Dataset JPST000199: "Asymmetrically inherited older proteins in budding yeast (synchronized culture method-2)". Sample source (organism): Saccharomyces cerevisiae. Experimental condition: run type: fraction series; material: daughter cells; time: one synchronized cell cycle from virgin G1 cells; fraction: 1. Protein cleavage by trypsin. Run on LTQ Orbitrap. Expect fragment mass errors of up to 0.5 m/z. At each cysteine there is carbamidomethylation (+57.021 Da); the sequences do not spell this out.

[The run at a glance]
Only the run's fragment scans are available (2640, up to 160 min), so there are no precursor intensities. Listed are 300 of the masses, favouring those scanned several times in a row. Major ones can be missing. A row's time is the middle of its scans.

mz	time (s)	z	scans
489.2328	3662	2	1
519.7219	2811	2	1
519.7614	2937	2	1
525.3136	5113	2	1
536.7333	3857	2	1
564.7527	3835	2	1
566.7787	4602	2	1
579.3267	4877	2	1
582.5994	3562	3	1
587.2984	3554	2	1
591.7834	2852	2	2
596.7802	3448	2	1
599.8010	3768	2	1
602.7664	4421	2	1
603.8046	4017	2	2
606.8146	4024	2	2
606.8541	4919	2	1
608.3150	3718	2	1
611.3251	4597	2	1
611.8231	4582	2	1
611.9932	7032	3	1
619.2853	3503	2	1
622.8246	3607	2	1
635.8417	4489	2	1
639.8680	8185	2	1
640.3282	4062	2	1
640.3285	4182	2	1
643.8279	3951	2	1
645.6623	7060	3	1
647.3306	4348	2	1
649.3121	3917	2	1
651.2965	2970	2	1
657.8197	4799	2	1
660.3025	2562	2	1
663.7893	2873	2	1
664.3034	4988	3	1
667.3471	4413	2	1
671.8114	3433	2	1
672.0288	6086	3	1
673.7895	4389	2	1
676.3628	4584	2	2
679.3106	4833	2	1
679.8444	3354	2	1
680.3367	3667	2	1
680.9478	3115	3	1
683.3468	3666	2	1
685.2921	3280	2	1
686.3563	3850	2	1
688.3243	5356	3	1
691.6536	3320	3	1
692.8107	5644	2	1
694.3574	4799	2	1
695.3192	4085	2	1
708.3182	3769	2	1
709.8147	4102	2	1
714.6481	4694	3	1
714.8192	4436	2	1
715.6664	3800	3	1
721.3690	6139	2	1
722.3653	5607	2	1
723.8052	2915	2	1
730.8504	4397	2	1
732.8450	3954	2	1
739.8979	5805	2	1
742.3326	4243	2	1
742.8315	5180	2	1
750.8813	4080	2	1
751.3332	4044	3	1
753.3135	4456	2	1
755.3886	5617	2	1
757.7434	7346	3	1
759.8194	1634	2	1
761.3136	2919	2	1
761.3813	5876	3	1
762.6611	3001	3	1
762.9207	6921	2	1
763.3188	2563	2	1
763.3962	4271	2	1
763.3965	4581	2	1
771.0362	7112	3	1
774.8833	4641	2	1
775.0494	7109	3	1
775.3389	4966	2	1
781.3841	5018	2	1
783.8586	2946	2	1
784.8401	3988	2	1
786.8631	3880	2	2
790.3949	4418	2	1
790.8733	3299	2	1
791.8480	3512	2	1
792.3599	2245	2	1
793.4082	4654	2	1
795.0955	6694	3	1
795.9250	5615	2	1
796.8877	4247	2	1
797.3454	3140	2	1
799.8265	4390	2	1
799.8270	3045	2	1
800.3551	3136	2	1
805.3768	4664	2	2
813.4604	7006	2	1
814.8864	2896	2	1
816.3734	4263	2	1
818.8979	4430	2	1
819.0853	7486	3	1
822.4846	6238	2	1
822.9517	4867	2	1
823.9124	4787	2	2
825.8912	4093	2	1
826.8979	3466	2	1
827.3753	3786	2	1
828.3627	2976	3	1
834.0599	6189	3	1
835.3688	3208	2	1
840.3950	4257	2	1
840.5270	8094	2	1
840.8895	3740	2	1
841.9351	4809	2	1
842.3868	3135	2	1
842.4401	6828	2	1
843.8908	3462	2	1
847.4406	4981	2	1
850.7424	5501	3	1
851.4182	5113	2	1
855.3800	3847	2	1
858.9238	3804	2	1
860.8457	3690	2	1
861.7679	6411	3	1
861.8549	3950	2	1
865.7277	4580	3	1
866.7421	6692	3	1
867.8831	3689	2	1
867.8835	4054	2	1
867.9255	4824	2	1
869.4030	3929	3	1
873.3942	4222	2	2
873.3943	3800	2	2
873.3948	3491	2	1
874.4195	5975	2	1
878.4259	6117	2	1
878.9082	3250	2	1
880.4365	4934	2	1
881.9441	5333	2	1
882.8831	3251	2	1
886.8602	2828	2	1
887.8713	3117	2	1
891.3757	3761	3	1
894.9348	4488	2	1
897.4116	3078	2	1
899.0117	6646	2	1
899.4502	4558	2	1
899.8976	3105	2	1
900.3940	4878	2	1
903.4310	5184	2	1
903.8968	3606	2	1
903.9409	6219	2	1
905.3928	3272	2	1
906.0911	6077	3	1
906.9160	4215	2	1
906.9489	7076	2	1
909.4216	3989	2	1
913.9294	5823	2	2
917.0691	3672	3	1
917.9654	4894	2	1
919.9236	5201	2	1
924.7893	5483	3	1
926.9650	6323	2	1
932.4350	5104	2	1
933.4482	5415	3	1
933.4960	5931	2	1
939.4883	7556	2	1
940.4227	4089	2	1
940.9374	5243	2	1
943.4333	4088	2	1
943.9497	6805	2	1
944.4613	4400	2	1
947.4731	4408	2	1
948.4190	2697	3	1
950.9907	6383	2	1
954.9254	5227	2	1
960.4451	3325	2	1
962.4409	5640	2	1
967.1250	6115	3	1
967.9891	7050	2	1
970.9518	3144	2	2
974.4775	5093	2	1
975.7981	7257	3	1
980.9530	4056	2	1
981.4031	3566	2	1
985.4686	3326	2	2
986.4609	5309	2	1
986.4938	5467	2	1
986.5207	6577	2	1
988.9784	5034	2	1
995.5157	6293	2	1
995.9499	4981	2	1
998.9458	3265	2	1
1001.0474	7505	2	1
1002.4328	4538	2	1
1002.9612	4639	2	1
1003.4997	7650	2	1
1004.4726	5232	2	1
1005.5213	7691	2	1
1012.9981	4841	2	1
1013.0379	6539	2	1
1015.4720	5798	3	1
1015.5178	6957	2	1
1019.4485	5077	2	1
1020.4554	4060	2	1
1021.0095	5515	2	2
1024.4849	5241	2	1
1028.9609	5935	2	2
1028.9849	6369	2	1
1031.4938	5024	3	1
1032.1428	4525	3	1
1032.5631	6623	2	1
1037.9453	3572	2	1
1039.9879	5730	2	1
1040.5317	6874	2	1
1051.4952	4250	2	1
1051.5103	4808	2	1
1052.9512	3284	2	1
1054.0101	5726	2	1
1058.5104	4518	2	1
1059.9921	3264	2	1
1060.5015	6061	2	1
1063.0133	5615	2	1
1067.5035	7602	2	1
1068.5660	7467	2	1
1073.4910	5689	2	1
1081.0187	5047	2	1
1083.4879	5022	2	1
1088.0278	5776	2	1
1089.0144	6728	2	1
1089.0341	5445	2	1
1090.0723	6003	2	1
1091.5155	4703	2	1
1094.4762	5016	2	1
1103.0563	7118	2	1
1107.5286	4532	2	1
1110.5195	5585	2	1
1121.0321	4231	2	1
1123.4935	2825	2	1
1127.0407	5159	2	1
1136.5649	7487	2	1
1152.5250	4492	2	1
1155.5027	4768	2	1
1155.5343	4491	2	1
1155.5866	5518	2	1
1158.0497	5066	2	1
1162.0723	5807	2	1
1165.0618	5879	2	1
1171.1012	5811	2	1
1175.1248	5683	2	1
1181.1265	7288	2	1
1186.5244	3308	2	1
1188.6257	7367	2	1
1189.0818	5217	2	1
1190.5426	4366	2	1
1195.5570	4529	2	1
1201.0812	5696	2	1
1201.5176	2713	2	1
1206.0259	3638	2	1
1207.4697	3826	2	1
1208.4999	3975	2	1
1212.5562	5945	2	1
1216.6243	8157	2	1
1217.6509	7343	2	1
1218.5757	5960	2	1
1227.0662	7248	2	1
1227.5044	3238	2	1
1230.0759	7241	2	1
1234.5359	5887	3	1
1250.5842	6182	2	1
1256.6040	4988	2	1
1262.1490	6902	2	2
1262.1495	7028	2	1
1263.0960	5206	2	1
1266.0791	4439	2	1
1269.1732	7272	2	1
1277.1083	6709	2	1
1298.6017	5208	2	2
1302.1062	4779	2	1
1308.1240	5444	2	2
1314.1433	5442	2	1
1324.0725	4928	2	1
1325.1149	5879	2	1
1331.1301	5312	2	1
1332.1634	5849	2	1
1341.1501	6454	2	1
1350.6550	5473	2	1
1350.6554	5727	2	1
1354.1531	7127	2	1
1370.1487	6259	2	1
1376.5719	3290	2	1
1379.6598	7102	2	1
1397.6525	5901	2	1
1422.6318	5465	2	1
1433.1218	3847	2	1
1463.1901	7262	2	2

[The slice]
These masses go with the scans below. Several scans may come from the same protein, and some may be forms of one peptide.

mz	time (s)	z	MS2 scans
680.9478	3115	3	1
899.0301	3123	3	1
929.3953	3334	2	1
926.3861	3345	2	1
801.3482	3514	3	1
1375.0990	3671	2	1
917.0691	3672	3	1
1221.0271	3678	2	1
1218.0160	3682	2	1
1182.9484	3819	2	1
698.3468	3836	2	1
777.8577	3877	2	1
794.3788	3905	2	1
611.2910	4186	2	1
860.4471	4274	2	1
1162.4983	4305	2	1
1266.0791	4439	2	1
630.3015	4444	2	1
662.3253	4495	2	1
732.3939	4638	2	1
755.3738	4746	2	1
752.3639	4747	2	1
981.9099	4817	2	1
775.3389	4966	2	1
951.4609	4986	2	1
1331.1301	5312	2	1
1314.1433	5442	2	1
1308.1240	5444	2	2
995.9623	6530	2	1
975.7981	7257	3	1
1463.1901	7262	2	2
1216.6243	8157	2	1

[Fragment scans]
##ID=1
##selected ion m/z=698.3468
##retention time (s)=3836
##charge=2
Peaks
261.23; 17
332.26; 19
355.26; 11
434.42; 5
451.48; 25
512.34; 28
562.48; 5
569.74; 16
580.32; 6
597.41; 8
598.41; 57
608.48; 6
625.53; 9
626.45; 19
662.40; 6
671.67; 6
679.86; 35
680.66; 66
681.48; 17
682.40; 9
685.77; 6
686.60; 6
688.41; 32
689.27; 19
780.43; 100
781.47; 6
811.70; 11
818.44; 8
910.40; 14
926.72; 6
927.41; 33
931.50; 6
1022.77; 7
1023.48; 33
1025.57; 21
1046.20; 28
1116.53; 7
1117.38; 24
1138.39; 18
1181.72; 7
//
Peak assignments: {"y(2)": 261.23, "y(5)-H2O": 597.41, "y(9)-H2O": 1116.53, "b(9)-H2O or y(9)-NH3": 1117.38}
Putative peptide: FNDQFEQLINK (prob. 0.30)
Protein: Kinesin-like protein CIN8 (CIN8, P27895), if the peptide is right

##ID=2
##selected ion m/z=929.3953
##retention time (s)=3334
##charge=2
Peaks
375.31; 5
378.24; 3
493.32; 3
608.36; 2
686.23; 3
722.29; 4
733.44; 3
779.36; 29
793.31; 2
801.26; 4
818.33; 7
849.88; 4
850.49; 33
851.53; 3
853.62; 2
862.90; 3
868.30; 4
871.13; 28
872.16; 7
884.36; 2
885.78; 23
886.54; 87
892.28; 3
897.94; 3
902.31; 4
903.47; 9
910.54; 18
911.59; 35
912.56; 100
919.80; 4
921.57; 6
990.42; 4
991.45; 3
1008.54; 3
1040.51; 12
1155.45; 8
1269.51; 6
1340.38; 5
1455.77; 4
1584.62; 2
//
Peak assignments: {"y(11)": 1040.51, "y(12)": 1155.45, "y(13)": 1269.51, "y(15)": 1455.77, "y(16)": 1584.62, "b(7)": 818.33, "y(10)-NH3": 910.54, "b(6)-NH3": 686.23, "b(7)-NH3": 801.26, "a(3)": 375.31, "a(8)": 903.47}
Putative peptide: WSEDANDLAAGNDDSSGK[Label:13C(6)] (prob. 0.90)
Protein: Replication factor A protein 2 (RFA2, P26754)

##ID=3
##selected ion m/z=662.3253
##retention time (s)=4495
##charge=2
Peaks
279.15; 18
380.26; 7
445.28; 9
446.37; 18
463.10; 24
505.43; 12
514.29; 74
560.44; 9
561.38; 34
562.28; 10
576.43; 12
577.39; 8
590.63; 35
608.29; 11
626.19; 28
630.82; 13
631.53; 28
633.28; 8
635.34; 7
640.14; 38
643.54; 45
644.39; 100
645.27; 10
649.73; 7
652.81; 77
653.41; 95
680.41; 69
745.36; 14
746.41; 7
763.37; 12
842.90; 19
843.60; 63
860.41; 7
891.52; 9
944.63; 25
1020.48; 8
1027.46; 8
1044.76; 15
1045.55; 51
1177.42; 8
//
Peak assignments: {"y(6)": 680.41, "y(7)": 843.60, "y(8)": 944.63, "y(9)": 1045.55, "b(2)": 279.15, "b(3)": 380.26, "b(5)": 644.39, "y(9)-H2O": 1027.46, "b(4)-H2O": 463.10, "b(5)-H2O": 626.19, "parent-H2O^2": 653.41, "b(5) iso1": 645.27}
Putative peptide: YDTTYLDDIAK[Label:13C(6)] (prob. 0.75)
Protein: Constitutive acid phosphatase (PHO3, P24031) (or a close relative), if the peptide is right

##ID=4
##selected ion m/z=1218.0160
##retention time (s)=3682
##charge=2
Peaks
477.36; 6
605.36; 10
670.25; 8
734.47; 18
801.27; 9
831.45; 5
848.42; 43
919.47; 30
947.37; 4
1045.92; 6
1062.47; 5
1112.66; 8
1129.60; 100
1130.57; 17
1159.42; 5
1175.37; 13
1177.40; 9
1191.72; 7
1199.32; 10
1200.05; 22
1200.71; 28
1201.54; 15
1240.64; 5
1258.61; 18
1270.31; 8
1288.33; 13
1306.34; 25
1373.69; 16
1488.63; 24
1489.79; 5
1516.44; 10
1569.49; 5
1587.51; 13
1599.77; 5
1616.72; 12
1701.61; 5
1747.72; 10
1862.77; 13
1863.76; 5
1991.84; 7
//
Peak assignments: {"y(4)": 477.36, "y(5)": 605.36, "y(6)": 734.47, "y(7)": 848.42, "y(8)": 919.47, "y(10)": 1129.60, "y(11)": 1258.61, "y(12)": 1373.69, "y(13)": 1488.63, "y(14)": 1616.72, "y(15)": 1747.72, "y(16)": 1862.77, "y(17)": 1991.84, "y(18)^2": 1045.92, "b(8)": 947.37, "b(9)": 1062.47, "b(10)": 1177.40, "b(11)": 1306.34, "b(14)": 1587.51, "b(15)": 1701.61, "y(7)-NH3": 831.45, "y(11)-H2O": 1240.64, "y(14)-NH3": 1599.77, "b(6)-H2O": 670.25, "b(7)-H2O": 801.27, "b(10)-H2O": 1159.42, "b(11)-H2O": 1288.33, "y(10) iso1": 1130.57, "y(13) iso1": 1489.79, "y(16) iso1": 1863.76}
Putative peptide: ESQVEDMQDDEPLANEQNTSR (prob. 0.99)
Protein: Essential nuclear protein 1 (ENP1, P38333)

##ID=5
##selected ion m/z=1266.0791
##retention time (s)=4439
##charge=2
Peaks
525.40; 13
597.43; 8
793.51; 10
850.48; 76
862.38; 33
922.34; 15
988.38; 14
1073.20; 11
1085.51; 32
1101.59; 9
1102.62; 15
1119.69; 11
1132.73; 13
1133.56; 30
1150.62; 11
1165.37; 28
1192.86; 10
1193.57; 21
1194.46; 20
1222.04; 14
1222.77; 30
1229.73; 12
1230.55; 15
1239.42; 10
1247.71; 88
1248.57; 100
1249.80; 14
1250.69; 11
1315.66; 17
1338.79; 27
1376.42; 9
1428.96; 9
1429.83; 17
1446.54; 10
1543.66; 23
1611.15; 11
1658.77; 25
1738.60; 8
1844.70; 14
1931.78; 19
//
Peak assignments: {"y(6)": 793.51, "y(7)": 922.34, "y(8)": 1085.51, "y(10)": 1315.66, "y(11)": 1429.83, "y(12)": 1543.66, "y(13)": 1658.77, "y(15)": 1844.70, "y(16)": 1931.78, "y(18)^2": 1073.20, "b(10)": 988.38, "b(11)": 1102.62, "b(14)": 1446.54, "b(16)": 1738.60}
Putative peptide: IASDVNSGEDNNTEYEQELLYK (prob. 0.90)
Protein: mRNA 3'-end-processing protein RNA14 (RNA14, P25298)

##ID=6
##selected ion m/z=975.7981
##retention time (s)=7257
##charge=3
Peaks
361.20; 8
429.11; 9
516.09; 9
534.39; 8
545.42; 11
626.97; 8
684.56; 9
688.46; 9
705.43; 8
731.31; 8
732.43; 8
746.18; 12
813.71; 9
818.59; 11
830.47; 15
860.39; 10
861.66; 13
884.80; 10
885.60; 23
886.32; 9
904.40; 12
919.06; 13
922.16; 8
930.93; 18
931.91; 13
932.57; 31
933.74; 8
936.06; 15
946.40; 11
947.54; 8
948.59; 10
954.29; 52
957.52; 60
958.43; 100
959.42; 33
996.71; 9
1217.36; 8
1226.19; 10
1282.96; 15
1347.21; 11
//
Peak assignments: {"y(3)": 361.20, "y(5)": 545.42, "y(6)": 705.43, "y(7)": 818.59, "b(24)^2": 1282.96, "y(9)-H2O": 958.43, "y(17)-H2O^2": 885.60, "b(8)-H2O": 948.59, "y(9)-H2O iso1": 959.42}
Putative peptide: ELLNEYGFDGDNAPIIMGSALCALEGR (prob. 0.60)
Protein: Elongation factor Tu, mitochondrial (TUF1, P02992), if the peptide is right

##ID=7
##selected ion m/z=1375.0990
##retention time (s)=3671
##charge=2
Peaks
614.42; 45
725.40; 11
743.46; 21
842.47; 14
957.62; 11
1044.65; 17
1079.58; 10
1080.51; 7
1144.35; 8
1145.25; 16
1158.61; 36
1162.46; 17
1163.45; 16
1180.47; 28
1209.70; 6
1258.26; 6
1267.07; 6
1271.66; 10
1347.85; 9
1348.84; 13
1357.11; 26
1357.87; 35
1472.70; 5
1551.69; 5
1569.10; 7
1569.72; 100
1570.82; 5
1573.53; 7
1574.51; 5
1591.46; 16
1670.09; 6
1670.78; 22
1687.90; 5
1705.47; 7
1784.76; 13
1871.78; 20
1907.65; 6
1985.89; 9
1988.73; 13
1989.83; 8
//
Peak assignments: {"y(5)": 614.42, "y(6)": 743.46, "y(7)": 842.47, "y(8)": 957.62, "y(9)": 1044.65, "y(10)": 1158.61, "y(11)": 1271.66, "y(13)": 1472.70, "y(14)": 1569.72, "y(15)": 1670.78, "y(16)": 1784.76, "y(17)": 1871.78, "y(18)": 1985.89, "y(21)^2": 1145.25, "y(22)^2": 1209.70, "y(23)^2": 1267.07, "b(10)": 1079.58, "b(11)": 1180.47, "b(15)": 1591.46, "b(16)": 1705.47, "b(18)": 1907.65, "y(6)-H2O": 725.40, "y(14)-H2O": 1551.69, "y(23)-H2O^2": 1258.26, "b(11)-H2O": 1162.46, "b(15)-H2O": 1573.53, "b(16)-H2O": 1687.90, "b(19)-H2O": 1988.73, "y(14) iso1": 1570.82}
Putative peptide: TDDEESSNSNTPSNINSDVEPIEQK (prob. 0.99)
Protein: M-phase phosphoprotein 6 homolog (MPP6, P53725)

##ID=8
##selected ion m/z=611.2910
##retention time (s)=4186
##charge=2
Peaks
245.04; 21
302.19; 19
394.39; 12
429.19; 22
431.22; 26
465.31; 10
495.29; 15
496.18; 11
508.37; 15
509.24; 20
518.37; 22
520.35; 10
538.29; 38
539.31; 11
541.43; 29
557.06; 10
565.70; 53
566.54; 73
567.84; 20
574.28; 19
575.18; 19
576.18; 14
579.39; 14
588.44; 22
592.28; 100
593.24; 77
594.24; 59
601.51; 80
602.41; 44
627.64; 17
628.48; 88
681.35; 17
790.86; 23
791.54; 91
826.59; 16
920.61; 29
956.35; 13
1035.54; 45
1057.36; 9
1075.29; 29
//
Peak assignments: {"y(3)": 394.39, "y(4)": 541.43, "y(5)": 628.48, "y(6)": 791.54, "y(7)": 920.61, "y(8)": 1035.54, "y(8)^2": 518.37, "b(3)": 302.19, "b(4)": 431.22, "b(6)": 681.35, "b(8)": 956.35}
Putative peptide: DADEYSFQLK[Label:13C(6)] (prob. 0.99)
Protein: Protein phosphatase 2C homolog 7, mitochondrial (PTC7, P38797)

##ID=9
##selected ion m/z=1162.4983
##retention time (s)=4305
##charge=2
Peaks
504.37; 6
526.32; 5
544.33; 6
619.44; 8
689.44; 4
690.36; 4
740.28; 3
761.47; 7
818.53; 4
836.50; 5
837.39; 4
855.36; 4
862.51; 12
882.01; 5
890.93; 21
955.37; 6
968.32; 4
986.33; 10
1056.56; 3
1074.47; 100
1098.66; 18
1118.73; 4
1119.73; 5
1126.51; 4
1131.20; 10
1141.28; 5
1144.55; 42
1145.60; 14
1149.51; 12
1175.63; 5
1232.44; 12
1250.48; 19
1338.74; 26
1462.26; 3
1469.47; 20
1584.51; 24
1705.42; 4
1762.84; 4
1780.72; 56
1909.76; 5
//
Peak assignments: {"y(4)": 504.37, "y(5)": 619.44, "y(6)": 690.36, "y(7)": 761.47, "y(8)": 862.51, "y(10)": 1074.47, "y(11)": 1175.63, "y(12)": 1338.74, "y(13)": 1469.47, "y(14)": 1584.51, "y(16)": 1780.72, "y(16)^2": 890.93, "y(17)": 1909.76, "y(17)^2": 955.37, "b(5)": 544.33, "b(7)": 740.28, "b(8)": 855.36, "b(9)": 986.33, "b(10)": 1149.51, "b(11)": 1250.48, "y(10)-H2O": 1056.56, "y(16)-H2O": 1762.84, "y(16)-H2O^2": 882.01, "b(5)-H2O": 526.32, "b(9)-H2O": 968.32, "b(11)-H2O": 1232.44}
Putative peptide: EGEVEPVDMYTPDTAADEEAR (prob. 0.99)
Protein: Pheromone alpha factor receptor (STE2, D6VTK4)

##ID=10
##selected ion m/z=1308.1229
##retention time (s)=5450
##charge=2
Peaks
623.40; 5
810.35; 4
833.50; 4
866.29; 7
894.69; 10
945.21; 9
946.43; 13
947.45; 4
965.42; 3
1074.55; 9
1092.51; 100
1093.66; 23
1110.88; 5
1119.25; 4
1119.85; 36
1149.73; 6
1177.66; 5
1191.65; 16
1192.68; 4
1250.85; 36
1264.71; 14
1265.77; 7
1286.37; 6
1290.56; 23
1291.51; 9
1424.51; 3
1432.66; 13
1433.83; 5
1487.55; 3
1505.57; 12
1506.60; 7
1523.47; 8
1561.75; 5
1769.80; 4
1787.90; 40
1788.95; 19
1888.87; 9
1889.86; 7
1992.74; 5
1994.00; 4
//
Peak assignments: {"y(5)": 623.40, "y(7)": 866.29, "y(9)": 1092.51, "y(10)": 1191.65, "y(13)": 1432.66, "y(14)": 1561.75, "y(16)": 1787.90, "y(16)^2": 894.69, "y(17)": 1888.87, "y(17)^2": 945.21, "y(20)^2": 1119.85, "y(22)^2": 1250.85, "b(13)": 1424.51, "b(14)": 1523.47, "b(18)": 1992.74, "y(9)-H2O": 1074.55, "y(16)-H2O": 1769.80, "b(7)-H2O": 810.35, "b(14)-H2O": 1505.57, "y(9) iso1": 1093.66, "y(10) iso1": 1192.68, "y(13) iso1": 1433.83, "b(14)-H2O iso1": 1506.60, "y(16) iso1": 1788.95, "y(17) iso1": 1889.86}
Putative peptide: DFDYSVTPEEGALVPEKDDTFLK (prob. 0.90)
Protein: Oxysterol-binding protein homolog 4 (KES1, P35844)

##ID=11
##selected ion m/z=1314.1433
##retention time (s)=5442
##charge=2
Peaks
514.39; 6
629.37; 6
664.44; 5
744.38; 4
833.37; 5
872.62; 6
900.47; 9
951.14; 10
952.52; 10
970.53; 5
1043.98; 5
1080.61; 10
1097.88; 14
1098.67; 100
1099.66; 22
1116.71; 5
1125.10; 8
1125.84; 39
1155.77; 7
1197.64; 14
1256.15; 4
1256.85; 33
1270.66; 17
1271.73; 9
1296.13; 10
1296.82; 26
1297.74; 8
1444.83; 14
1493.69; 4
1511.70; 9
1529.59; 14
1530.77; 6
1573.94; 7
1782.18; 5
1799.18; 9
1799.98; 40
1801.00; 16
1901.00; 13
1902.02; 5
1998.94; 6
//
Compared with scan 10, this peptide measures about 12.04 Da heavier. Shifted by that mass, divided by the ion's charge: scan 10's y(13) to 1444.83, y(14) to 1573.94, y(16) to 1799.98, y(16)^2 to 900.47, y(17) to 1901.00.
Peak assignments: {"y(4)": 514.39, "y(5)": 629.37, "y(6)": 744.38, "y(13)": 1444.83, "y(14)": 1573.94, "y(16)": 1799.98, "y(16)^2": 900.47, "y(17)": 1901.00, "y(17)^2": 951.14, "y(19)^2": 1043.98, "y(20)^2": 1125.84, "y(22)^2": 1256.85, "b(18)": 1998.94, "y(16)-H2O": 1782.18, "y(20)-H2O^2": 1116.71, "y(16) iso1": 1801.00, "y(17) iso1": 1902.02}
Putative peptide: DFDYSVTPEEGALVPEK[Label:13C(6)]DDTFLK[Label:13C(6)] (prob. 0.90)
Protein: Oxysterol-binding protein homolog 4 (KES1, P35844)

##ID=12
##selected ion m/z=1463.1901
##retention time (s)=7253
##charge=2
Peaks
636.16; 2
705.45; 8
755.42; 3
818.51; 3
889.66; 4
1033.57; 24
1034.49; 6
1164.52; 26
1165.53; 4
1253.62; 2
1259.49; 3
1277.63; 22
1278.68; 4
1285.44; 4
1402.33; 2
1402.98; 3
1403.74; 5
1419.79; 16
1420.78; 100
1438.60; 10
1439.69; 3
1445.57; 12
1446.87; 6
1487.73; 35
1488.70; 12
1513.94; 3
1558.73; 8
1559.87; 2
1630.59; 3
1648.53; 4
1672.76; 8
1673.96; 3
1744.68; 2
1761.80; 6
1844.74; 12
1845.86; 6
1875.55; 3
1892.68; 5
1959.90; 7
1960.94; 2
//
Peak assignments: {"y(6)": 705.45, "y(7)": 818.51, "y(8)": 889.66, "y(10)": 1033.57, "y(11)": 1164.52, "y(12)": 1277.63, "y(14)": 1487.73, "y(15)": 1558.73, "y(16)": 1672.76, "y(18)": 1844.74, "y(19)": 1959.90, "b(11)": 1253.62, "b(13)": 1438.60, "b(15)": 1648.53, "b(16)": 1761.80, "b(17)": 1892.68, "y(12)-H2O": 1259.49, "b(13)-H2O": 1420.78, "b(15)-H2O": 1630.59, "b(16)-NH3": 1744.68, "y(10) iso1": 1034.49, "y(11) iso1": 1165.53, "y(12) iso1": 1278.68, "b(13) iso1": 1439.69, "y(14) iso1": 1488.70, "y(15) iso1": 1559.87, "y(18) iso1": 1845.86, "y(19) iso1": 1960.94}
Putative peptide: ELLNEYGFDGDNAPIIMGSALCALEGR (prob. 0.90)
Protein: Elongation factor Tu, mitochondrial (TUF1, P02992)

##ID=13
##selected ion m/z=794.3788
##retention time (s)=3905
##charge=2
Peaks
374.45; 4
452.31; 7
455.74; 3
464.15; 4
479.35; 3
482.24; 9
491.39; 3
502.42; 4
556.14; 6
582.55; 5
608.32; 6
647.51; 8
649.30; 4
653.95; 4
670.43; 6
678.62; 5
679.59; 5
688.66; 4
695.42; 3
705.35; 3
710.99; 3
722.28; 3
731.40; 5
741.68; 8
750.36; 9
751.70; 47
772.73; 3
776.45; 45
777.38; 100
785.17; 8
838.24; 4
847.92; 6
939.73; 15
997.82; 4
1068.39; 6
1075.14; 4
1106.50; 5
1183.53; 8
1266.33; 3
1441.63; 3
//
Peak assignments: {"y(4)": 482.24, "y(8)": 939.73, "y(10)": 1183.53, "b(5)": 649.30, "b(6)": 750.36, "b(9)": 1106.50, "y(4)-H2O": 464.15, "y(12)-NH3": 1441.63, "a(6)": 722.28, "parent-H2O^2": 785.17}
Putative peptide: EFQDETNEISLEK[Label:13C(6)] (prob. 0.80)
Protein: Protein TBF1 (TBF1, Q02457), if the peptide is right

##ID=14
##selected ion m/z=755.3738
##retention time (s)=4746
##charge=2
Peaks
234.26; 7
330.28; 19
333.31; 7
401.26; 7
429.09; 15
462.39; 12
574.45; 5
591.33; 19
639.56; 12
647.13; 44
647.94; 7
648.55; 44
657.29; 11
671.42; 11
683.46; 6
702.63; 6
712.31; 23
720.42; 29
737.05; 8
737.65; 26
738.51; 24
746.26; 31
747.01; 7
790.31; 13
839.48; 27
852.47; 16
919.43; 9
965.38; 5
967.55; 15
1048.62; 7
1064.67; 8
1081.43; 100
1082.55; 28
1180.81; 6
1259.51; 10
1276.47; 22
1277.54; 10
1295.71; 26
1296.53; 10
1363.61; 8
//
Peak assignments: {"y(7)": 839.48, "y(8)": 967.55, "y(9)": 1081.43, "y(10)": 1180.81, "y(11)": 1295.71, "y(11)^2": 648.55, "b(3)": 330.28, "b(4)": 429.09, "b(6)": 671.42, "y(9)-NH3": 1064.67, "y(11)-H2O^2": 639.56, "a(4)": 401.26, "parent-H2O^2": 746.26, "y(9) iso1": 1082.55, "y(11) iso1": 1296.53}
Putative peptide: DVDVNQLEEEVSK[Label:13C(6)] (prob. 0.75)
Protein: 60S ribosome subunit biogenesis protein NOP8 (NOP8, Q08287), if the peptide is right

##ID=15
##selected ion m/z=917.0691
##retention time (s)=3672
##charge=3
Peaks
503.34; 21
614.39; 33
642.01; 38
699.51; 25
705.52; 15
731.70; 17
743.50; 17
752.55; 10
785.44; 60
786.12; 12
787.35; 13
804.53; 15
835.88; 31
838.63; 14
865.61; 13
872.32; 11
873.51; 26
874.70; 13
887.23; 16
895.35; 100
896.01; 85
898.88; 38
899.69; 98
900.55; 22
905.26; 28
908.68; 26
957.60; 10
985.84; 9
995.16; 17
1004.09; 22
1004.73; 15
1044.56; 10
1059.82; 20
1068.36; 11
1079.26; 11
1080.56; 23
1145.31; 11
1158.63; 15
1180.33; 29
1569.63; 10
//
The same neutral mass as scan 7, at another charge and at about the same time. Recurring here: scan 7's b(11), y(5), y(6), y(8), y(9), y(10), y(14) and y(21)^2.
Peak assignments: {"y(5)": 614.39, "y(6)": 743.50, "y(8)": 957.60, "y(9)": 1044.56, "y(10)": 1158.63, "y(14)": 1569.63, "y(14)^2": 785.44, "y(15)^2": 835.88, "y(20)^2": 1080.56, "y(21)^2": 1145.31, "b(10)": 1079.26, "b(11)": 1180.33, "b(19)^2": 1004.09, "b(20)^2": 1068.36, "b(15)-H2O^2": 787.35, "b(19)-H2O^2": 995.16}
Putative peptide: TDDEESSNSNTPSNINSDVEPIEQK (prob. 0.90)
Protein: M-phase phosphoprotein 6 homolog (MPP6, P53725)

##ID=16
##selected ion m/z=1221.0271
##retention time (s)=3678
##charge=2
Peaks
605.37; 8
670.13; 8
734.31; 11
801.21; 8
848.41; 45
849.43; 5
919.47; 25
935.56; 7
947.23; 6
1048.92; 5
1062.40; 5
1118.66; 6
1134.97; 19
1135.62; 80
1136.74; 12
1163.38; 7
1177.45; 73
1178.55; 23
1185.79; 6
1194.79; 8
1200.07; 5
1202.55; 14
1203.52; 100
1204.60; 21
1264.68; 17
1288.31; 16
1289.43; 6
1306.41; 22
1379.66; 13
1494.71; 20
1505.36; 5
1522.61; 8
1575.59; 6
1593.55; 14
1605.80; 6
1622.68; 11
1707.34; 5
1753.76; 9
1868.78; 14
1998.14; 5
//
Compared with scan 4, this peptide measures about 6.02 Da heavier. The peaks in common include scan 4's b(8), b(9), b(10) and b(11). Shifted by that mass: that scan's y(10) to 1135.62, y(11) to 1264.68, y(12) to 1379.66, y(13) to 1494.71, y(14) to 1622.68.
Peak assignments: {"y(10)": 1135.62, "y(11)": 1264.68, "y(12)": 1379.66, "y(13)": 1494.71, "y(14)": 1622.68, "y(15)": 1753.76, "y(16)": 1868.78, "y(18)^2": 1048.92, "b(8)": 947.23, "b(9)": 1062.40, "b(10)": 1177.45, "b(11)": 1306.41, "y(10)-NH3": 1118.66, "y(14)-NH3": 1605.80, "b(6)-H2O": 670.13, "b(7)-H2O": 801.21, "a(8)": 919.47, "y(10) iso1": 1136.74, "b(10) iso1": 1178.55}
Putative peptide: ESQVEDMQDDEPLANEQNTSR[Label:13C(6)] (prob. 0.90)
Protein: Essential nuclear protein 1 (ENP1, P38333)

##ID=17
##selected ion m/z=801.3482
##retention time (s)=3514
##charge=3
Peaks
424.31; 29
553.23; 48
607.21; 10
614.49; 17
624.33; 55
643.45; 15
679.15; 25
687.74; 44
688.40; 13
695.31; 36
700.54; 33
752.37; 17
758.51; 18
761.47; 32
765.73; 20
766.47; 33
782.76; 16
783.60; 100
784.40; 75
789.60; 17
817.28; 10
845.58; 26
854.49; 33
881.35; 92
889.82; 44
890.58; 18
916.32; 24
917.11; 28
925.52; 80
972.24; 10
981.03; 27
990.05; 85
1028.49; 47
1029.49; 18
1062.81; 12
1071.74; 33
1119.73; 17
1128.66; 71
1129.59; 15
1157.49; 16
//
Peak assignments: {"y(3)": 424.31, "y(4)": 553.23, "y(5)": 624.33, "y(6)": 695.31, "y(7)": 766.47, "y(8)": 881.35, "y(9)": 1028.49, "y(10)": 1157.49, "y(21)^3": 758.51, "b(13)^2": 687.74, "b(14)^2": 761.47, "b(16)^2": 854.49, "b(17)^2": 889.82, "b(18)^2": 925.52, "b(19)^2": 990.05, "b(20)^2": 1071.74, "b(21)^2": 1128.66, "y(5)-NH3": 607.21, "b(16)-H2O^2": 845.58, "b(19)-H2O^2": 981.03, "b(14)-H2O^2 or y(21)-H2O^3": 752.37, "y(9) iso1": 1029.49}
Putative peptide: EAEEVDKNSGDAEFDAAAEYNK (prob. 0.99)
Protein: Monothiol glutaredoxin-7 (GRX7, P38068)

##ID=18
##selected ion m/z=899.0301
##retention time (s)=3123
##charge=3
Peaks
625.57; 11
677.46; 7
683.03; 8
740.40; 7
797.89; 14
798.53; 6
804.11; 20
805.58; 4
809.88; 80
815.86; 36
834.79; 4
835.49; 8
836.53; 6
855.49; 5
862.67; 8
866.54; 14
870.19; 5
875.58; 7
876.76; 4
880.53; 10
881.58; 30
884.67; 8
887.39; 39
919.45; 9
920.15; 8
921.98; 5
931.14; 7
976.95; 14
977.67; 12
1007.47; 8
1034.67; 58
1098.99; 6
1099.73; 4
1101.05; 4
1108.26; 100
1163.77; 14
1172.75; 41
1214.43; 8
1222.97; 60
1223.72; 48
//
Peak assignments: {"y(6)": 677.46, "y(8)": 835.49, "y(10)": 1007.47, "y(12)^2": 625.57, "y(13)^2": 683.03, "y(14)^2": 740.40, "y(15)^2": 797.89, "y(16)^2": 862.67, "y(17)^2": 919.45, "y(18)^2": 976.95, "y(19)^2": 1034.67, "y(20)^2": 1108.26, "y(21)^2": 1172.75, "y(22)^2": 1222.97, "y(22)^3": 815.86, "y(23)^3": 870.19, "b(16)^2": 931.14, "y(20)-H2O^2": 1098.99, "b(16)-H2O^2": 921.98}
Putative peptide: SYTEFDDNEDDDNKGDSASETVNK (prob. 0.99)
Protein: Protein ZDS1 (ZDS1, P50111)

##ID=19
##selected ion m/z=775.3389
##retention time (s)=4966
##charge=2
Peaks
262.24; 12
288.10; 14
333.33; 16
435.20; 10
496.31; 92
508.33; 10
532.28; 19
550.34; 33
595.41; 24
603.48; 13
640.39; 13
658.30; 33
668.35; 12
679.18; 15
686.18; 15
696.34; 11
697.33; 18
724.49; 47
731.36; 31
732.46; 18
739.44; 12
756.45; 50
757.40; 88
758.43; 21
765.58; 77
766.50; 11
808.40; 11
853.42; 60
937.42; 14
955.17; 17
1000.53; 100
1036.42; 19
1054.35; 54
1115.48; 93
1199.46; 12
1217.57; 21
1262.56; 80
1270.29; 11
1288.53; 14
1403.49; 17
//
Peak assignments: {"y(2)": 262.24, "y(3)": 333.33, "y(4)": 496.31, "y(5)": 595.41, "y(6)": 724.49, "y(7)": 853.42, "y(8)": 1000.53, "y(9)": 1115.48, "y(10)": 1262.56, "y(11)^2": 696.34, "b(3)": 288.10, "b(4)": 435.20, "b(5)": 550.34, "b(6)": 697.33, "b(9)": 1054.35, "b(10)": 1217.57, "b(11)": 1288.53, "b(12)": 1403.49, "b(5)-H2O": 532.28, "b(6)-H2O": 679.18, "b(7)-H2O": 808.40, "b(8)-H2O": 937.42, "b(9)-H2O": 1036.42, "b(10)-H2O": 1199.46}
Putative peptide: TGEFDFEEVYADK (prob. 0.99)
Protein: Protein transport protein SEC9 (SEC9, P40357)

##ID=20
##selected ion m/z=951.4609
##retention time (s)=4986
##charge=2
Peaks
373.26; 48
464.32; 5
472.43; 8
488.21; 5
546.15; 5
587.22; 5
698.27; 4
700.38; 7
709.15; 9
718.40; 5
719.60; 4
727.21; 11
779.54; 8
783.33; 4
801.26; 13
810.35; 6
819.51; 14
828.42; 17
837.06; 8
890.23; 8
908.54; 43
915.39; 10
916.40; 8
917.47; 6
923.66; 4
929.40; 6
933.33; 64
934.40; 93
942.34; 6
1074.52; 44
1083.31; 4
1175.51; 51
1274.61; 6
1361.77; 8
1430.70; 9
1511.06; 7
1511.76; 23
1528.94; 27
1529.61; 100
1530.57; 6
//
Peak assignments: {"y(10)": 1074.52, "y(11)": 1175.51, "y(12)": 1274.61, "y(13)": 1361.77, "b(6)": 727.21, "b(7)": 828.42, "b(6)-H2O": 709.15, "b(7)-H2O": 810.35, "parent-H2O^2": 942.34}
Putative peptide: DFDYSVTPEEGALVPEK[Label:13C(6)] (prob. 0.80)
Protein: Oxysterol-binding protein homolog 4 (KES1, P35844), if the peptide is right

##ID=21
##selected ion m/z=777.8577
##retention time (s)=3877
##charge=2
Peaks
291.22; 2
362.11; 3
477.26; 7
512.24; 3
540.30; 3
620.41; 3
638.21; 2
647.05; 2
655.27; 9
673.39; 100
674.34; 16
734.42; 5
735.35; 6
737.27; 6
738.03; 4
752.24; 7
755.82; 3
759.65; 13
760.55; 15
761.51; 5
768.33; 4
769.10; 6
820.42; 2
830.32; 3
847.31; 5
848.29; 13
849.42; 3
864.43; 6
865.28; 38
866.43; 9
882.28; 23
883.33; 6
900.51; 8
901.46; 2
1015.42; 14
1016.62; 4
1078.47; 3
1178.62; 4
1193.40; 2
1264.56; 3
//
Peak assignments: {"y(3)": 291.22, "y(4)": 362.11, "y(5)": 477.26, "y(7)": 673.39, "y(9)": 900.51, "y(10)": 1015.42, "y(11)": 1178.62, "y(12)^2": 647.05, "b(4)": 540.30, "b(5)": 655.27, "b(7)": 882.28, "b(9)": 1078.47, "b(10)": 1193.40, "b(11)": 1264.56, "b(5)-NH3": 638.21, "b(6)-NH3": 752.24, "b(7)-H2O": 864.43, "b(7)-NH3": 865.28, "a(4)": 512.24, "y(7) iso1": 674.34, "b(7)-NH3 iso1": 866.43, "b(7) iso1": 883.33, "y(9) iso1": 901.46, "y(10) iso1": 1016.62}
Putative peptide: FDNYDNIPVDASGK (prob. 0.99)
Protein: ATP-dependent RNA helicase DBP1 (DBP1, P24784)

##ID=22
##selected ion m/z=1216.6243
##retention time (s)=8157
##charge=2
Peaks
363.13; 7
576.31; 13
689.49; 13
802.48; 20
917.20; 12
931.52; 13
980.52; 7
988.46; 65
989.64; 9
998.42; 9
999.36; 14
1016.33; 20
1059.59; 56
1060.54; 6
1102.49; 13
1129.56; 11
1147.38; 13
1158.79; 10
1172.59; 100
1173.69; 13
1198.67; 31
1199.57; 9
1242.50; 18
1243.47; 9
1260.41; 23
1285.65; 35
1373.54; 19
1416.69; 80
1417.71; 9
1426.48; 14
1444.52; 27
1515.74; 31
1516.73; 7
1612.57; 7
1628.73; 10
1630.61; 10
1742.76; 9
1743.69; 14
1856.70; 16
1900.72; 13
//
Peak assignments: {"y(3)": 363.13, "y(5)": 576.31, "y(6)": 689.49, "y(7)": 802.48, "y(8)": 931.52, "y(9)": 988.46, "y(10)": 1059.59, "y(11)": 1172.59, "y(12)": 1285.65, "y(13)": 1416.69, "y(14)": 1515.74, "y(15)": 1628.73, "y(16)": 1742.76, "y(18)": 1900.72, "y(21)^2": 1102.49, "b(9)": 917.20, "b(10)": 1016.33, "b(11)": 1147.38, "b(12)": 1260.41, "b(13)": 1373.54, "b(14)": 1444.52, "b(16)": 1630.61, "b(17)": 1743.69, "b(18)": 1856.70, "b(10)-H2O": 998.42, "b(10)-NH3": 999.36, "b(11)-H2O": 1129.56, "b(12)-H2O": 1242.50, "b(14)-H2O": 1426.48, "b(16)-H2O": 1612.57, "y(9) iso1": 989.64, "y(10) iso1": 1060.54, "y(11) iso1": 1173.69, "y(13) iso1": 1417.71, "y(14) iso1": 1516.73}
Putative peptide: IDMGDGTNLVMILAGELLNVSEK (prob. 0.99)
Protein: T-complex protein 1 subunit theta (CCT8, P47079)

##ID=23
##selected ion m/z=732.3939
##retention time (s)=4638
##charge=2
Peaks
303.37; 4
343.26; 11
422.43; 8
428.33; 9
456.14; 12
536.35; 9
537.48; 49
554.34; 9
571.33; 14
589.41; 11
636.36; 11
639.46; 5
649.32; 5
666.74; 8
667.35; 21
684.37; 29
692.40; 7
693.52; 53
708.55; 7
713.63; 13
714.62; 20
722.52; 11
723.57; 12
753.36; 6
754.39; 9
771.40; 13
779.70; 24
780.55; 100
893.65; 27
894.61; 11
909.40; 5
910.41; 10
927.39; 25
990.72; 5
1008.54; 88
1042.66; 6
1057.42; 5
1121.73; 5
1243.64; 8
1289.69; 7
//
Peak assignments: {"y(3)": 422.43, "y(4)": 537.48, "y(5)": 636.36, "y(6)": 693.52, "y(7)": 780.55, "y(8)": 893.65, "y(9)": 1008.54, "y(10)": 1121.73, "b(3)": 343.26, "b(4)": 456.14, "b(5)": 571.33, "b(6)": 684.37, "b(7)": 771.40, "b(9)": 927.39, "b(10)": 1042.66, "y(9)-H2O": 990.72, "b(5)-NH3": 554.34, "b(6)-NH3": 667.35, "b(7)-H2O": 753.36, "b(7)-NH3": 754.39, "b(9)-H2O": 909.40, "b(9)-NH3": 910.41, "a(4)": 428.33, "parent-H2O^2": 723.57, "y(8) iso1": 894.61}
Putative peptide: IDNIDISGVDLQR[Label:13C(6)] (prob. 0.99)
Protein: ATP-dependent bile acid permease (YBT1, P32386)

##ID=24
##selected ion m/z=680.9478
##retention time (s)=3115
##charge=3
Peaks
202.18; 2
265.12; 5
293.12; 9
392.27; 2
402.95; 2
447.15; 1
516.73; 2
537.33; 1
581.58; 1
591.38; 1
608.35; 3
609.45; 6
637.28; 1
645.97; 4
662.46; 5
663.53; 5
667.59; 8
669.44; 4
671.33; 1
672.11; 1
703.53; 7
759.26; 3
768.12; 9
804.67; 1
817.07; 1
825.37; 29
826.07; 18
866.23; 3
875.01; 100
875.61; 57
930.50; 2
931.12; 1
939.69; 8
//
Peak assignments: {"y(10)^2": 645.97, "y(11)^2": 703.53, "y(12)^2": 768.12, "y(13)^2": 825.37, "y(14)^2": 875.01, "y(15)^2": 939.69, "b(2)": 293.12, "y(15)-H2O^2": 930.50, "b(11)-H2O^2": 667.59, "a(2)": 265.12, "a(5)": 608.35}
Putative peptide: YEVDEDEEIDDEDNRR (prob. 0.99)
Protein: Phosphatase PSR1 (PSR1, Q07800)

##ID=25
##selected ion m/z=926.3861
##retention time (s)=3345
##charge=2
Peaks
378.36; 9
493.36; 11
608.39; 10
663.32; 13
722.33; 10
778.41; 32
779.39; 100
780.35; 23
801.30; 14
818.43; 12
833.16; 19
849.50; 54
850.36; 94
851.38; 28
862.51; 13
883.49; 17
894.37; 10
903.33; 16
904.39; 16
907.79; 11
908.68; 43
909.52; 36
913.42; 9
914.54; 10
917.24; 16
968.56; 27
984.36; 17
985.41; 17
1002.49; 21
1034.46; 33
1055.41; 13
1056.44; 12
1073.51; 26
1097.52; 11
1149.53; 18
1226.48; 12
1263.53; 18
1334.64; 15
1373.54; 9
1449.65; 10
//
Compared with scan 2, this peptide measures about 6.02 Da lighter. Recurring here: scan 2's b(7). Moved by the same mass: scan 2's y(11) to 1034.46, y(12) to 1149.53, y(13) to 1263.53, y(15) to 1449.65.
Peak assignments: {"y(4)": 378.36, "y(5)": 493.36, "y(6)": 608.39, "y(7)": 722.33, "y(8)": 779.39, "y(9)": 850.36, "y(11)": 1034.46, "y(12)": 1149.53, "y(13)": 1263.53, "y(14)": 1334.64, "y(15)": 1449.65, "b(7)": 818.43, "b(9)": 1002.49, "b(10)": 1073.51, "b(7)-NH3": 801.30, "b(8)-H2O": 913.42, "b(9)-H2O": 984.36, "b(10)-H2O": 1055.41, "b(12)-H2O": 1226.48, "a(8) or y(10)-H2O": 903.33, "parent-H2O^2": 917.24, "y(8) iso1": 780.35, "y(9) iso1": 851.38}
Putative peptide: WSEDANDLAAGNDDSSGK (prob. 0.99)
Protein: Replication factor A protein 2 (RFA2, P26754)

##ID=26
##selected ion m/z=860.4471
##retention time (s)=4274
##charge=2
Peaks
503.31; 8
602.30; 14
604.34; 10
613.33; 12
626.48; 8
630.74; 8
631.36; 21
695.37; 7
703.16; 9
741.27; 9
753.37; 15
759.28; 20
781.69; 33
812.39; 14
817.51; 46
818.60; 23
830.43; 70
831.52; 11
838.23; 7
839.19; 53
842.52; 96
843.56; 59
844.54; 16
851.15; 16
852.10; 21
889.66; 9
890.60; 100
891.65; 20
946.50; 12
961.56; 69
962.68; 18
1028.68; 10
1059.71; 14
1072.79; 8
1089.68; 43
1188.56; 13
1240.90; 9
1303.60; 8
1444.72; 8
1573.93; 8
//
Peak assignments: {"y(8)": 890.60, "y(9)": 961.56, "y(10)": 1089.68, "y(11)": 1188.56, "y(12)": 1303.60, "y(13)^2": 703.16, "y(14)^2": 753.37, "b(6)": 631.36, "b(7)": 759.28, "b(8)": 830.43, "y(5)-H2O": 604.34, "y(10)-NH3": 1072.79, "b(6)-H2O": 613.33, "b(7)-H2O": 741.27, "b(8)-H2O": 812.39, "b(8) iso1": 831.52, "y(8) iso1": 891.65, "y(9) iso1": 962.68}
Putative peptide: DVTTDVQAPNGLNIEK[Label:13C(6)] (prob. 0.90)
Protein: GTPase-activating protein GYP5 (GYP5, Q12344)

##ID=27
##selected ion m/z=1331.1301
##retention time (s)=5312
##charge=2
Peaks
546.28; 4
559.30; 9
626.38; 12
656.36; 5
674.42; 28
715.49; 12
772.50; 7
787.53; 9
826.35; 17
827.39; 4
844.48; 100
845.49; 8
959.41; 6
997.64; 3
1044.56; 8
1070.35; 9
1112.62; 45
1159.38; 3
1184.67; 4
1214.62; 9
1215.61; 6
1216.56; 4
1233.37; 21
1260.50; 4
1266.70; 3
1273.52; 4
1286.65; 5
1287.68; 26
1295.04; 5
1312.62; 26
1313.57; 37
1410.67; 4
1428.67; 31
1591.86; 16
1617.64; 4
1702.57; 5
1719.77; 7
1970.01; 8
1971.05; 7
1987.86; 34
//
Peak assignments: {"y(6)": 674.42, "y(10)": 1044.56, "y(12)": 1260.50, "y(14)": 1428.67, "y(15)": 1591.86, "y(16)": 1719.77, "b(10)": 1070.35, "b(11)": 1233.37, "b(15)": 1617.64, "b(19)": 1987.86, "y(5)-H2O": 559.30, "y(6)-H2O": 656.36, "y(14)-H2O": 1410.67, "b(8)-NH3": 826.35, "b(12)-H2O": 1312.62, "b(19)-H2O": 1970.01, "y(7) or y(15)-H2O^2": 787.53, "b(12)-NH3 or y(13)-H2O": 1313.57, "b(8)-NH3 iso1": 827.39, "b(19)-H2O iso1": 1971.05}
Putative peptide: NPDVSGCLVQYPATDGSILPPDSMK (prob. 0.90)
Protein: Glycine dehydrogenase (decarboxylating), mitochondrial (GCV2, P49095)

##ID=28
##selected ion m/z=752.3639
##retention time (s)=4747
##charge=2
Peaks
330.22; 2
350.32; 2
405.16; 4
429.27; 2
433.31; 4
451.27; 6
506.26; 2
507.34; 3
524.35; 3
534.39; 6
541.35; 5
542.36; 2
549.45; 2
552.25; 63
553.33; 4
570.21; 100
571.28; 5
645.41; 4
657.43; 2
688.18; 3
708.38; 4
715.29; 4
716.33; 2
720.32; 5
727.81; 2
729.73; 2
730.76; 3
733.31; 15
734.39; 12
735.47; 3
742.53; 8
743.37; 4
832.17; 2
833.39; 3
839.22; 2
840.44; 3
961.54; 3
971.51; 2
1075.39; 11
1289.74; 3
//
Peak assignments: {"y(6)": 720.32, "y(7)": 833.39, "y(8)": 961.54, "y(9)": 1075.39, "y(11)": 1289.74, "y(11)^2": 645.41, "b(4)": 429.27}
Putative peptide: DVDVNQLEEEVSK (prob. 0.90)
Protein: 60S ribosome subunit biogenesis protein NOP8 (NOP8, Q08287)

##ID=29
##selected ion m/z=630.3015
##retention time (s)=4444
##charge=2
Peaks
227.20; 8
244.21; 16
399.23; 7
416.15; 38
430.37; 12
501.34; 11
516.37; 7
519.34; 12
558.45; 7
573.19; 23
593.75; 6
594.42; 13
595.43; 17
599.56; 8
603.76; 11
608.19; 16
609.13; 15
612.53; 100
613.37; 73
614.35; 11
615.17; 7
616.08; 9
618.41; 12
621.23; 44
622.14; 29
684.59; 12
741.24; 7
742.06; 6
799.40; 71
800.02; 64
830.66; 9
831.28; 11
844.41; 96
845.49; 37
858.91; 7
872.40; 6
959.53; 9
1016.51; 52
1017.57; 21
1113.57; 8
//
Peak assignments: {"y(4)": 519.34, "y(7)": 844.41, "y(8)": 959.53, "y(9)": 1016.51, "b(2)": 244.21, "b(4)": 416.15, "b(7)": 741.24, "b(8)": 872.40, "b(10)": 1113.57, "y(4)-H2O": 501.34, "b(2)-NH3": 227.20, "b(4)-NH3": 399.23, "b(6)-H2O": 608.19, "parent-H2O^2": 621.23, "y(7) iso1": 845.49, "y(9) iso1": 1017.57}
Putative peptide: DQGDPIDMLQK (prob. 0.99)
Protein: ATP-dependent bile acid permease (YBT1, P32386)

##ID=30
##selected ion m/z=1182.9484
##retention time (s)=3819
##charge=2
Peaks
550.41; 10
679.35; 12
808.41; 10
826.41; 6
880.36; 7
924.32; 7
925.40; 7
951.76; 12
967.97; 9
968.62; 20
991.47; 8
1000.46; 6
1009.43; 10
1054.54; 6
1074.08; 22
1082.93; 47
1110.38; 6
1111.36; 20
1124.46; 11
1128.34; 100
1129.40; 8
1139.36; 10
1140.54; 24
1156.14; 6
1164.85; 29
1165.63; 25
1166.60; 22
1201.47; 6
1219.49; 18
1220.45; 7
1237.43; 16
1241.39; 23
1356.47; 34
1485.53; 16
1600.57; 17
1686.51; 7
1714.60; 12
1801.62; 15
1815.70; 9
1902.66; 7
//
Peak assignments: {"y(4)": 550.41, "y(5)": 679.35, "y(6)": 808.41, "y(8)": 1128.34, "y(9)": 1241.39, "y(10)": 1356.47, "y(11)": 1485.53, "y(12)": 1600.57, "y(13)": 1714.60, "y(14)": 1801.62, "y(15)": 1902.66, "y(15)^2": 951.76, "y(17)^2": 1082.93, "b(8)": 880.36, "b(9)": 1009.43, "b(10)": 1124.46, "b(11)": 1237.43, "b(14)": 1686.51, "b(15)": 1815.70, "y(8)-H2O": 1110.38, "y(8)-NH3": 1111.36, "y(16)-H2O^2": 1000.46, "y(17)-H2O^2": 1074.08, "b(9)-H2O": 991.47, "b(11)-H2O": 1219.49, "y(8) iso1": 1129.40}
Putative peptide: TVFDTSNDEDICCEECQDK (prob. 0.99)
Protein: Putative ATP-dependent RNA helicase ECM32 (ECM32, P32644)

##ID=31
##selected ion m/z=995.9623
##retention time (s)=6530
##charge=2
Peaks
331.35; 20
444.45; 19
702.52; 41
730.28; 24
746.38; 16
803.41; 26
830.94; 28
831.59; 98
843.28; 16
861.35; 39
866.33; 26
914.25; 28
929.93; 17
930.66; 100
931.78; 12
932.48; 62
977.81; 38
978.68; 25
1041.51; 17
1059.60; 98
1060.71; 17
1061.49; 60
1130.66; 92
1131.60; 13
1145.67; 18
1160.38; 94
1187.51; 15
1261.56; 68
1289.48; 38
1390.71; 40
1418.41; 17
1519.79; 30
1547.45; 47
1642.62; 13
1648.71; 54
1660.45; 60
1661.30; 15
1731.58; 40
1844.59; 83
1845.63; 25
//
Peak assignments: {"y(3)": 331.35, "y(4)": 444.45, "y(6)": 702.52, "y(7)": 831.59, "y(8)": 930.66, "y(9)": 1059.60, "y(10)": 1130.66, "y(11)": 1261.56, "y(12)": 1390.71, "y(13)": 1519.79, "y(14)": 1648.71, "b(7)": 730.28, "b(8)": 861.35, "b(9)": 932.48, "b(10)": 1061.49, "b(11)": 1160.38, "b(12)": 1289.48, "b(13)": 1418.41, "b(14)": 1547.45, "b(16)": 1731.58, "b(17)": 1844.59, "y(9)-H2O": 1041.51, "b(8)-H2O": 843.28, "b(9)-H2O": 914.25, "b(15)-H2O": 1642.62, "y(8) iso1": 931.78, "y(9) iso1": 1060.71, "y(10) iso1": 1131.60, "b(17) iso1": 1845.63}
Putative peptide: DAGVEEEMAEVEEEIAIK (prob. 0.99)
Protein: Divalent cation/proton antiporter GDT1 (GDT1, P38301)

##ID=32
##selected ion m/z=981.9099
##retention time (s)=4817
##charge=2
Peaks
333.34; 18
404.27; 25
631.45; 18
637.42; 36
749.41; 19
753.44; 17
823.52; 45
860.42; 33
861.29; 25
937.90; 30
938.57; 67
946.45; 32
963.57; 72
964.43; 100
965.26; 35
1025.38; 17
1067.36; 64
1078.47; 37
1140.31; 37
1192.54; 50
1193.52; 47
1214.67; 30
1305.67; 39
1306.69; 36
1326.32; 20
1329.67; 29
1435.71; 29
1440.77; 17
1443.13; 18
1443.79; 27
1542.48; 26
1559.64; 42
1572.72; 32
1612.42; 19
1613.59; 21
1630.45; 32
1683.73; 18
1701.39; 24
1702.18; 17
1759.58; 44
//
Peak assignments: {"y(6)": 637.42, "y(7)": 823.52, "y(8)": 938.57, "y(10)": 1214.67, "y(11)": 1329.67, "y(12)": 1443.79, "y(13)": 1572.72, "b(6)": 749.41, "b(8)": 1025.38, "b(9)": 1140.31, "y(14)-H2O": 1683.73}
Putative peptide: TCEENDFEDWNLAEGK[Label:13C(6)] (prob. 0.99)
Protein: Vacuolar protein sorting/targeting protein VPS10 (PEP1, P32319)

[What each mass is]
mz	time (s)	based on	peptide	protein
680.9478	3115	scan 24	YEVDEDEEIDDEDNRR	PSR1
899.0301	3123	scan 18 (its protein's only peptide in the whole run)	SYTEFDDNEDDDNKGDSASETVNK	ZDS1 (rests on one peptide)
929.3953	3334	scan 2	WSEDANDLAAGNDDSSGK[Label:13C(6)]	RFA2
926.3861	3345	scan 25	WSEDANDLAAGNDDSSGK	RFA2
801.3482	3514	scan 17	EAEEVDKNSGDAEFDAAAEYNK	GRX7
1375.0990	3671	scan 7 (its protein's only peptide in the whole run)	TDDEESSNSNTPSNINSDVEPIEQK	MPP6 (rests on one peptide)
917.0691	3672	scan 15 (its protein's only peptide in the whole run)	TDDEESSNSNTPSNINSDVEPIEQK	MPP6 (rests on one peptide)
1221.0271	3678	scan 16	ESQVEDMQDDEPLANEQNTSR[Label:13C(6)]	ENP1
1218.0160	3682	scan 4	ESQVEDMQDDEPLANEQNTSR	ENP1
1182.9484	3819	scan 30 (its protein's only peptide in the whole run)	TVFDTSNDEDICCEECQDK	ECM32 (rests on one peptide)
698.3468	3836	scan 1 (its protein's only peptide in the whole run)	FNDQFEQLINK (only a guess)	CIN8, if the peptide is right (rests on one peptide)
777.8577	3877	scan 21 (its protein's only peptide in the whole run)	FDNYDNIPVDASGK	DBP1 (rests on one peptide)
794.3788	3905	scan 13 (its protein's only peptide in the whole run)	EFQDETNEISLEK[Label:13C(6)] (uncertain)	TBF1, if the peptide is right (rests on one peptide)
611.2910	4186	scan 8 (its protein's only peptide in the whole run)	DADEYSFQLK[Label:13C(6)]	PTC7 (rests on one peptide)
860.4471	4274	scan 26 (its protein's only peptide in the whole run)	DVTTDVQAPNGLNIEK[Label:13C(6)]	GYP5 (rests on one peptide)
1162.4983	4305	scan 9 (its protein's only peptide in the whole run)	EGEVEPVDMYTPDTAADEEAR	STE2 (rests on one peptide)
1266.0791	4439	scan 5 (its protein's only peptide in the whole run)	IASDVNSGEDNNTEYEQELLYK	RNA14 (rests on one peptide)
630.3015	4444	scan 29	DQGDPIDMLQK	YBT1
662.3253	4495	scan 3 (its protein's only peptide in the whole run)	YDTTYLDDIAK[Label:13C(6)] (uncertain)	PHO3 (or a close relative), if the peptide is right (rests on one peptide)
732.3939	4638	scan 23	IDNIDISGVDLQR[Label:13C(6)]	YBT1
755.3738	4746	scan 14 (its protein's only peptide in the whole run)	DVDVNQLEEEVSK[Label:13C(6)] (uncertain)	NOP8, if the peptide is right (rests on one peptide)
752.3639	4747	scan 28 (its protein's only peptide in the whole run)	DVDVNQLEEEVSK	NOP8 (rests on one peptide)
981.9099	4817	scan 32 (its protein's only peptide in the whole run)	TCEENDFEDWNLAEGK[Label:13C(6)]	PEP1 (rests on one peptide)
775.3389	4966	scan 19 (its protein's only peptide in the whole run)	TGEFDFEEVYADK	SEC9 (rests on one peptide)
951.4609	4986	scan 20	DFDYSVTPEEGALVPEK[Label:13C(6)] (uncertain)	KES1, if the peptide is right
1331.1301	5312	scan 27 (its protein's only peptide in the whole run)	NPDVSGCLVQYPATDGSILPPDSMK	GCV2 (rests on one peptide)
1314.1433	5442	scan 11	DFDYSVTPEEGALVPEK[Label:13C(6)]DDTFLK[Label:13C(6)]	KES1
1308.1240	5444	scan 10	DFDYSVTPEEGALVPEKDDTFLK	KES1
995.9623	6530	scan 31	DAGVEEEMAEVEEEIAIK	GDT1
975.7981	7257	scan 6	ELLNEYGFDGDNAPIIMGSALCALEGR (uncertain)	TUF1, if the peptide is right
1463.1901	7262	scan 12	ELLNEYGFDGDNAPIIMGSALCALEGR	TUF1
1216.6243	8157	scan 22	IDMGDGTNLVMILAGELLNVSEK	CCT8

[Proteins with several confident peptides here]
- Scans 23 and 29: 2 peptides of ATP-dependent bile acid permease (YBT1, P32386). These scans cover residues 915-925 and 1441-1453 of its 1661 residues.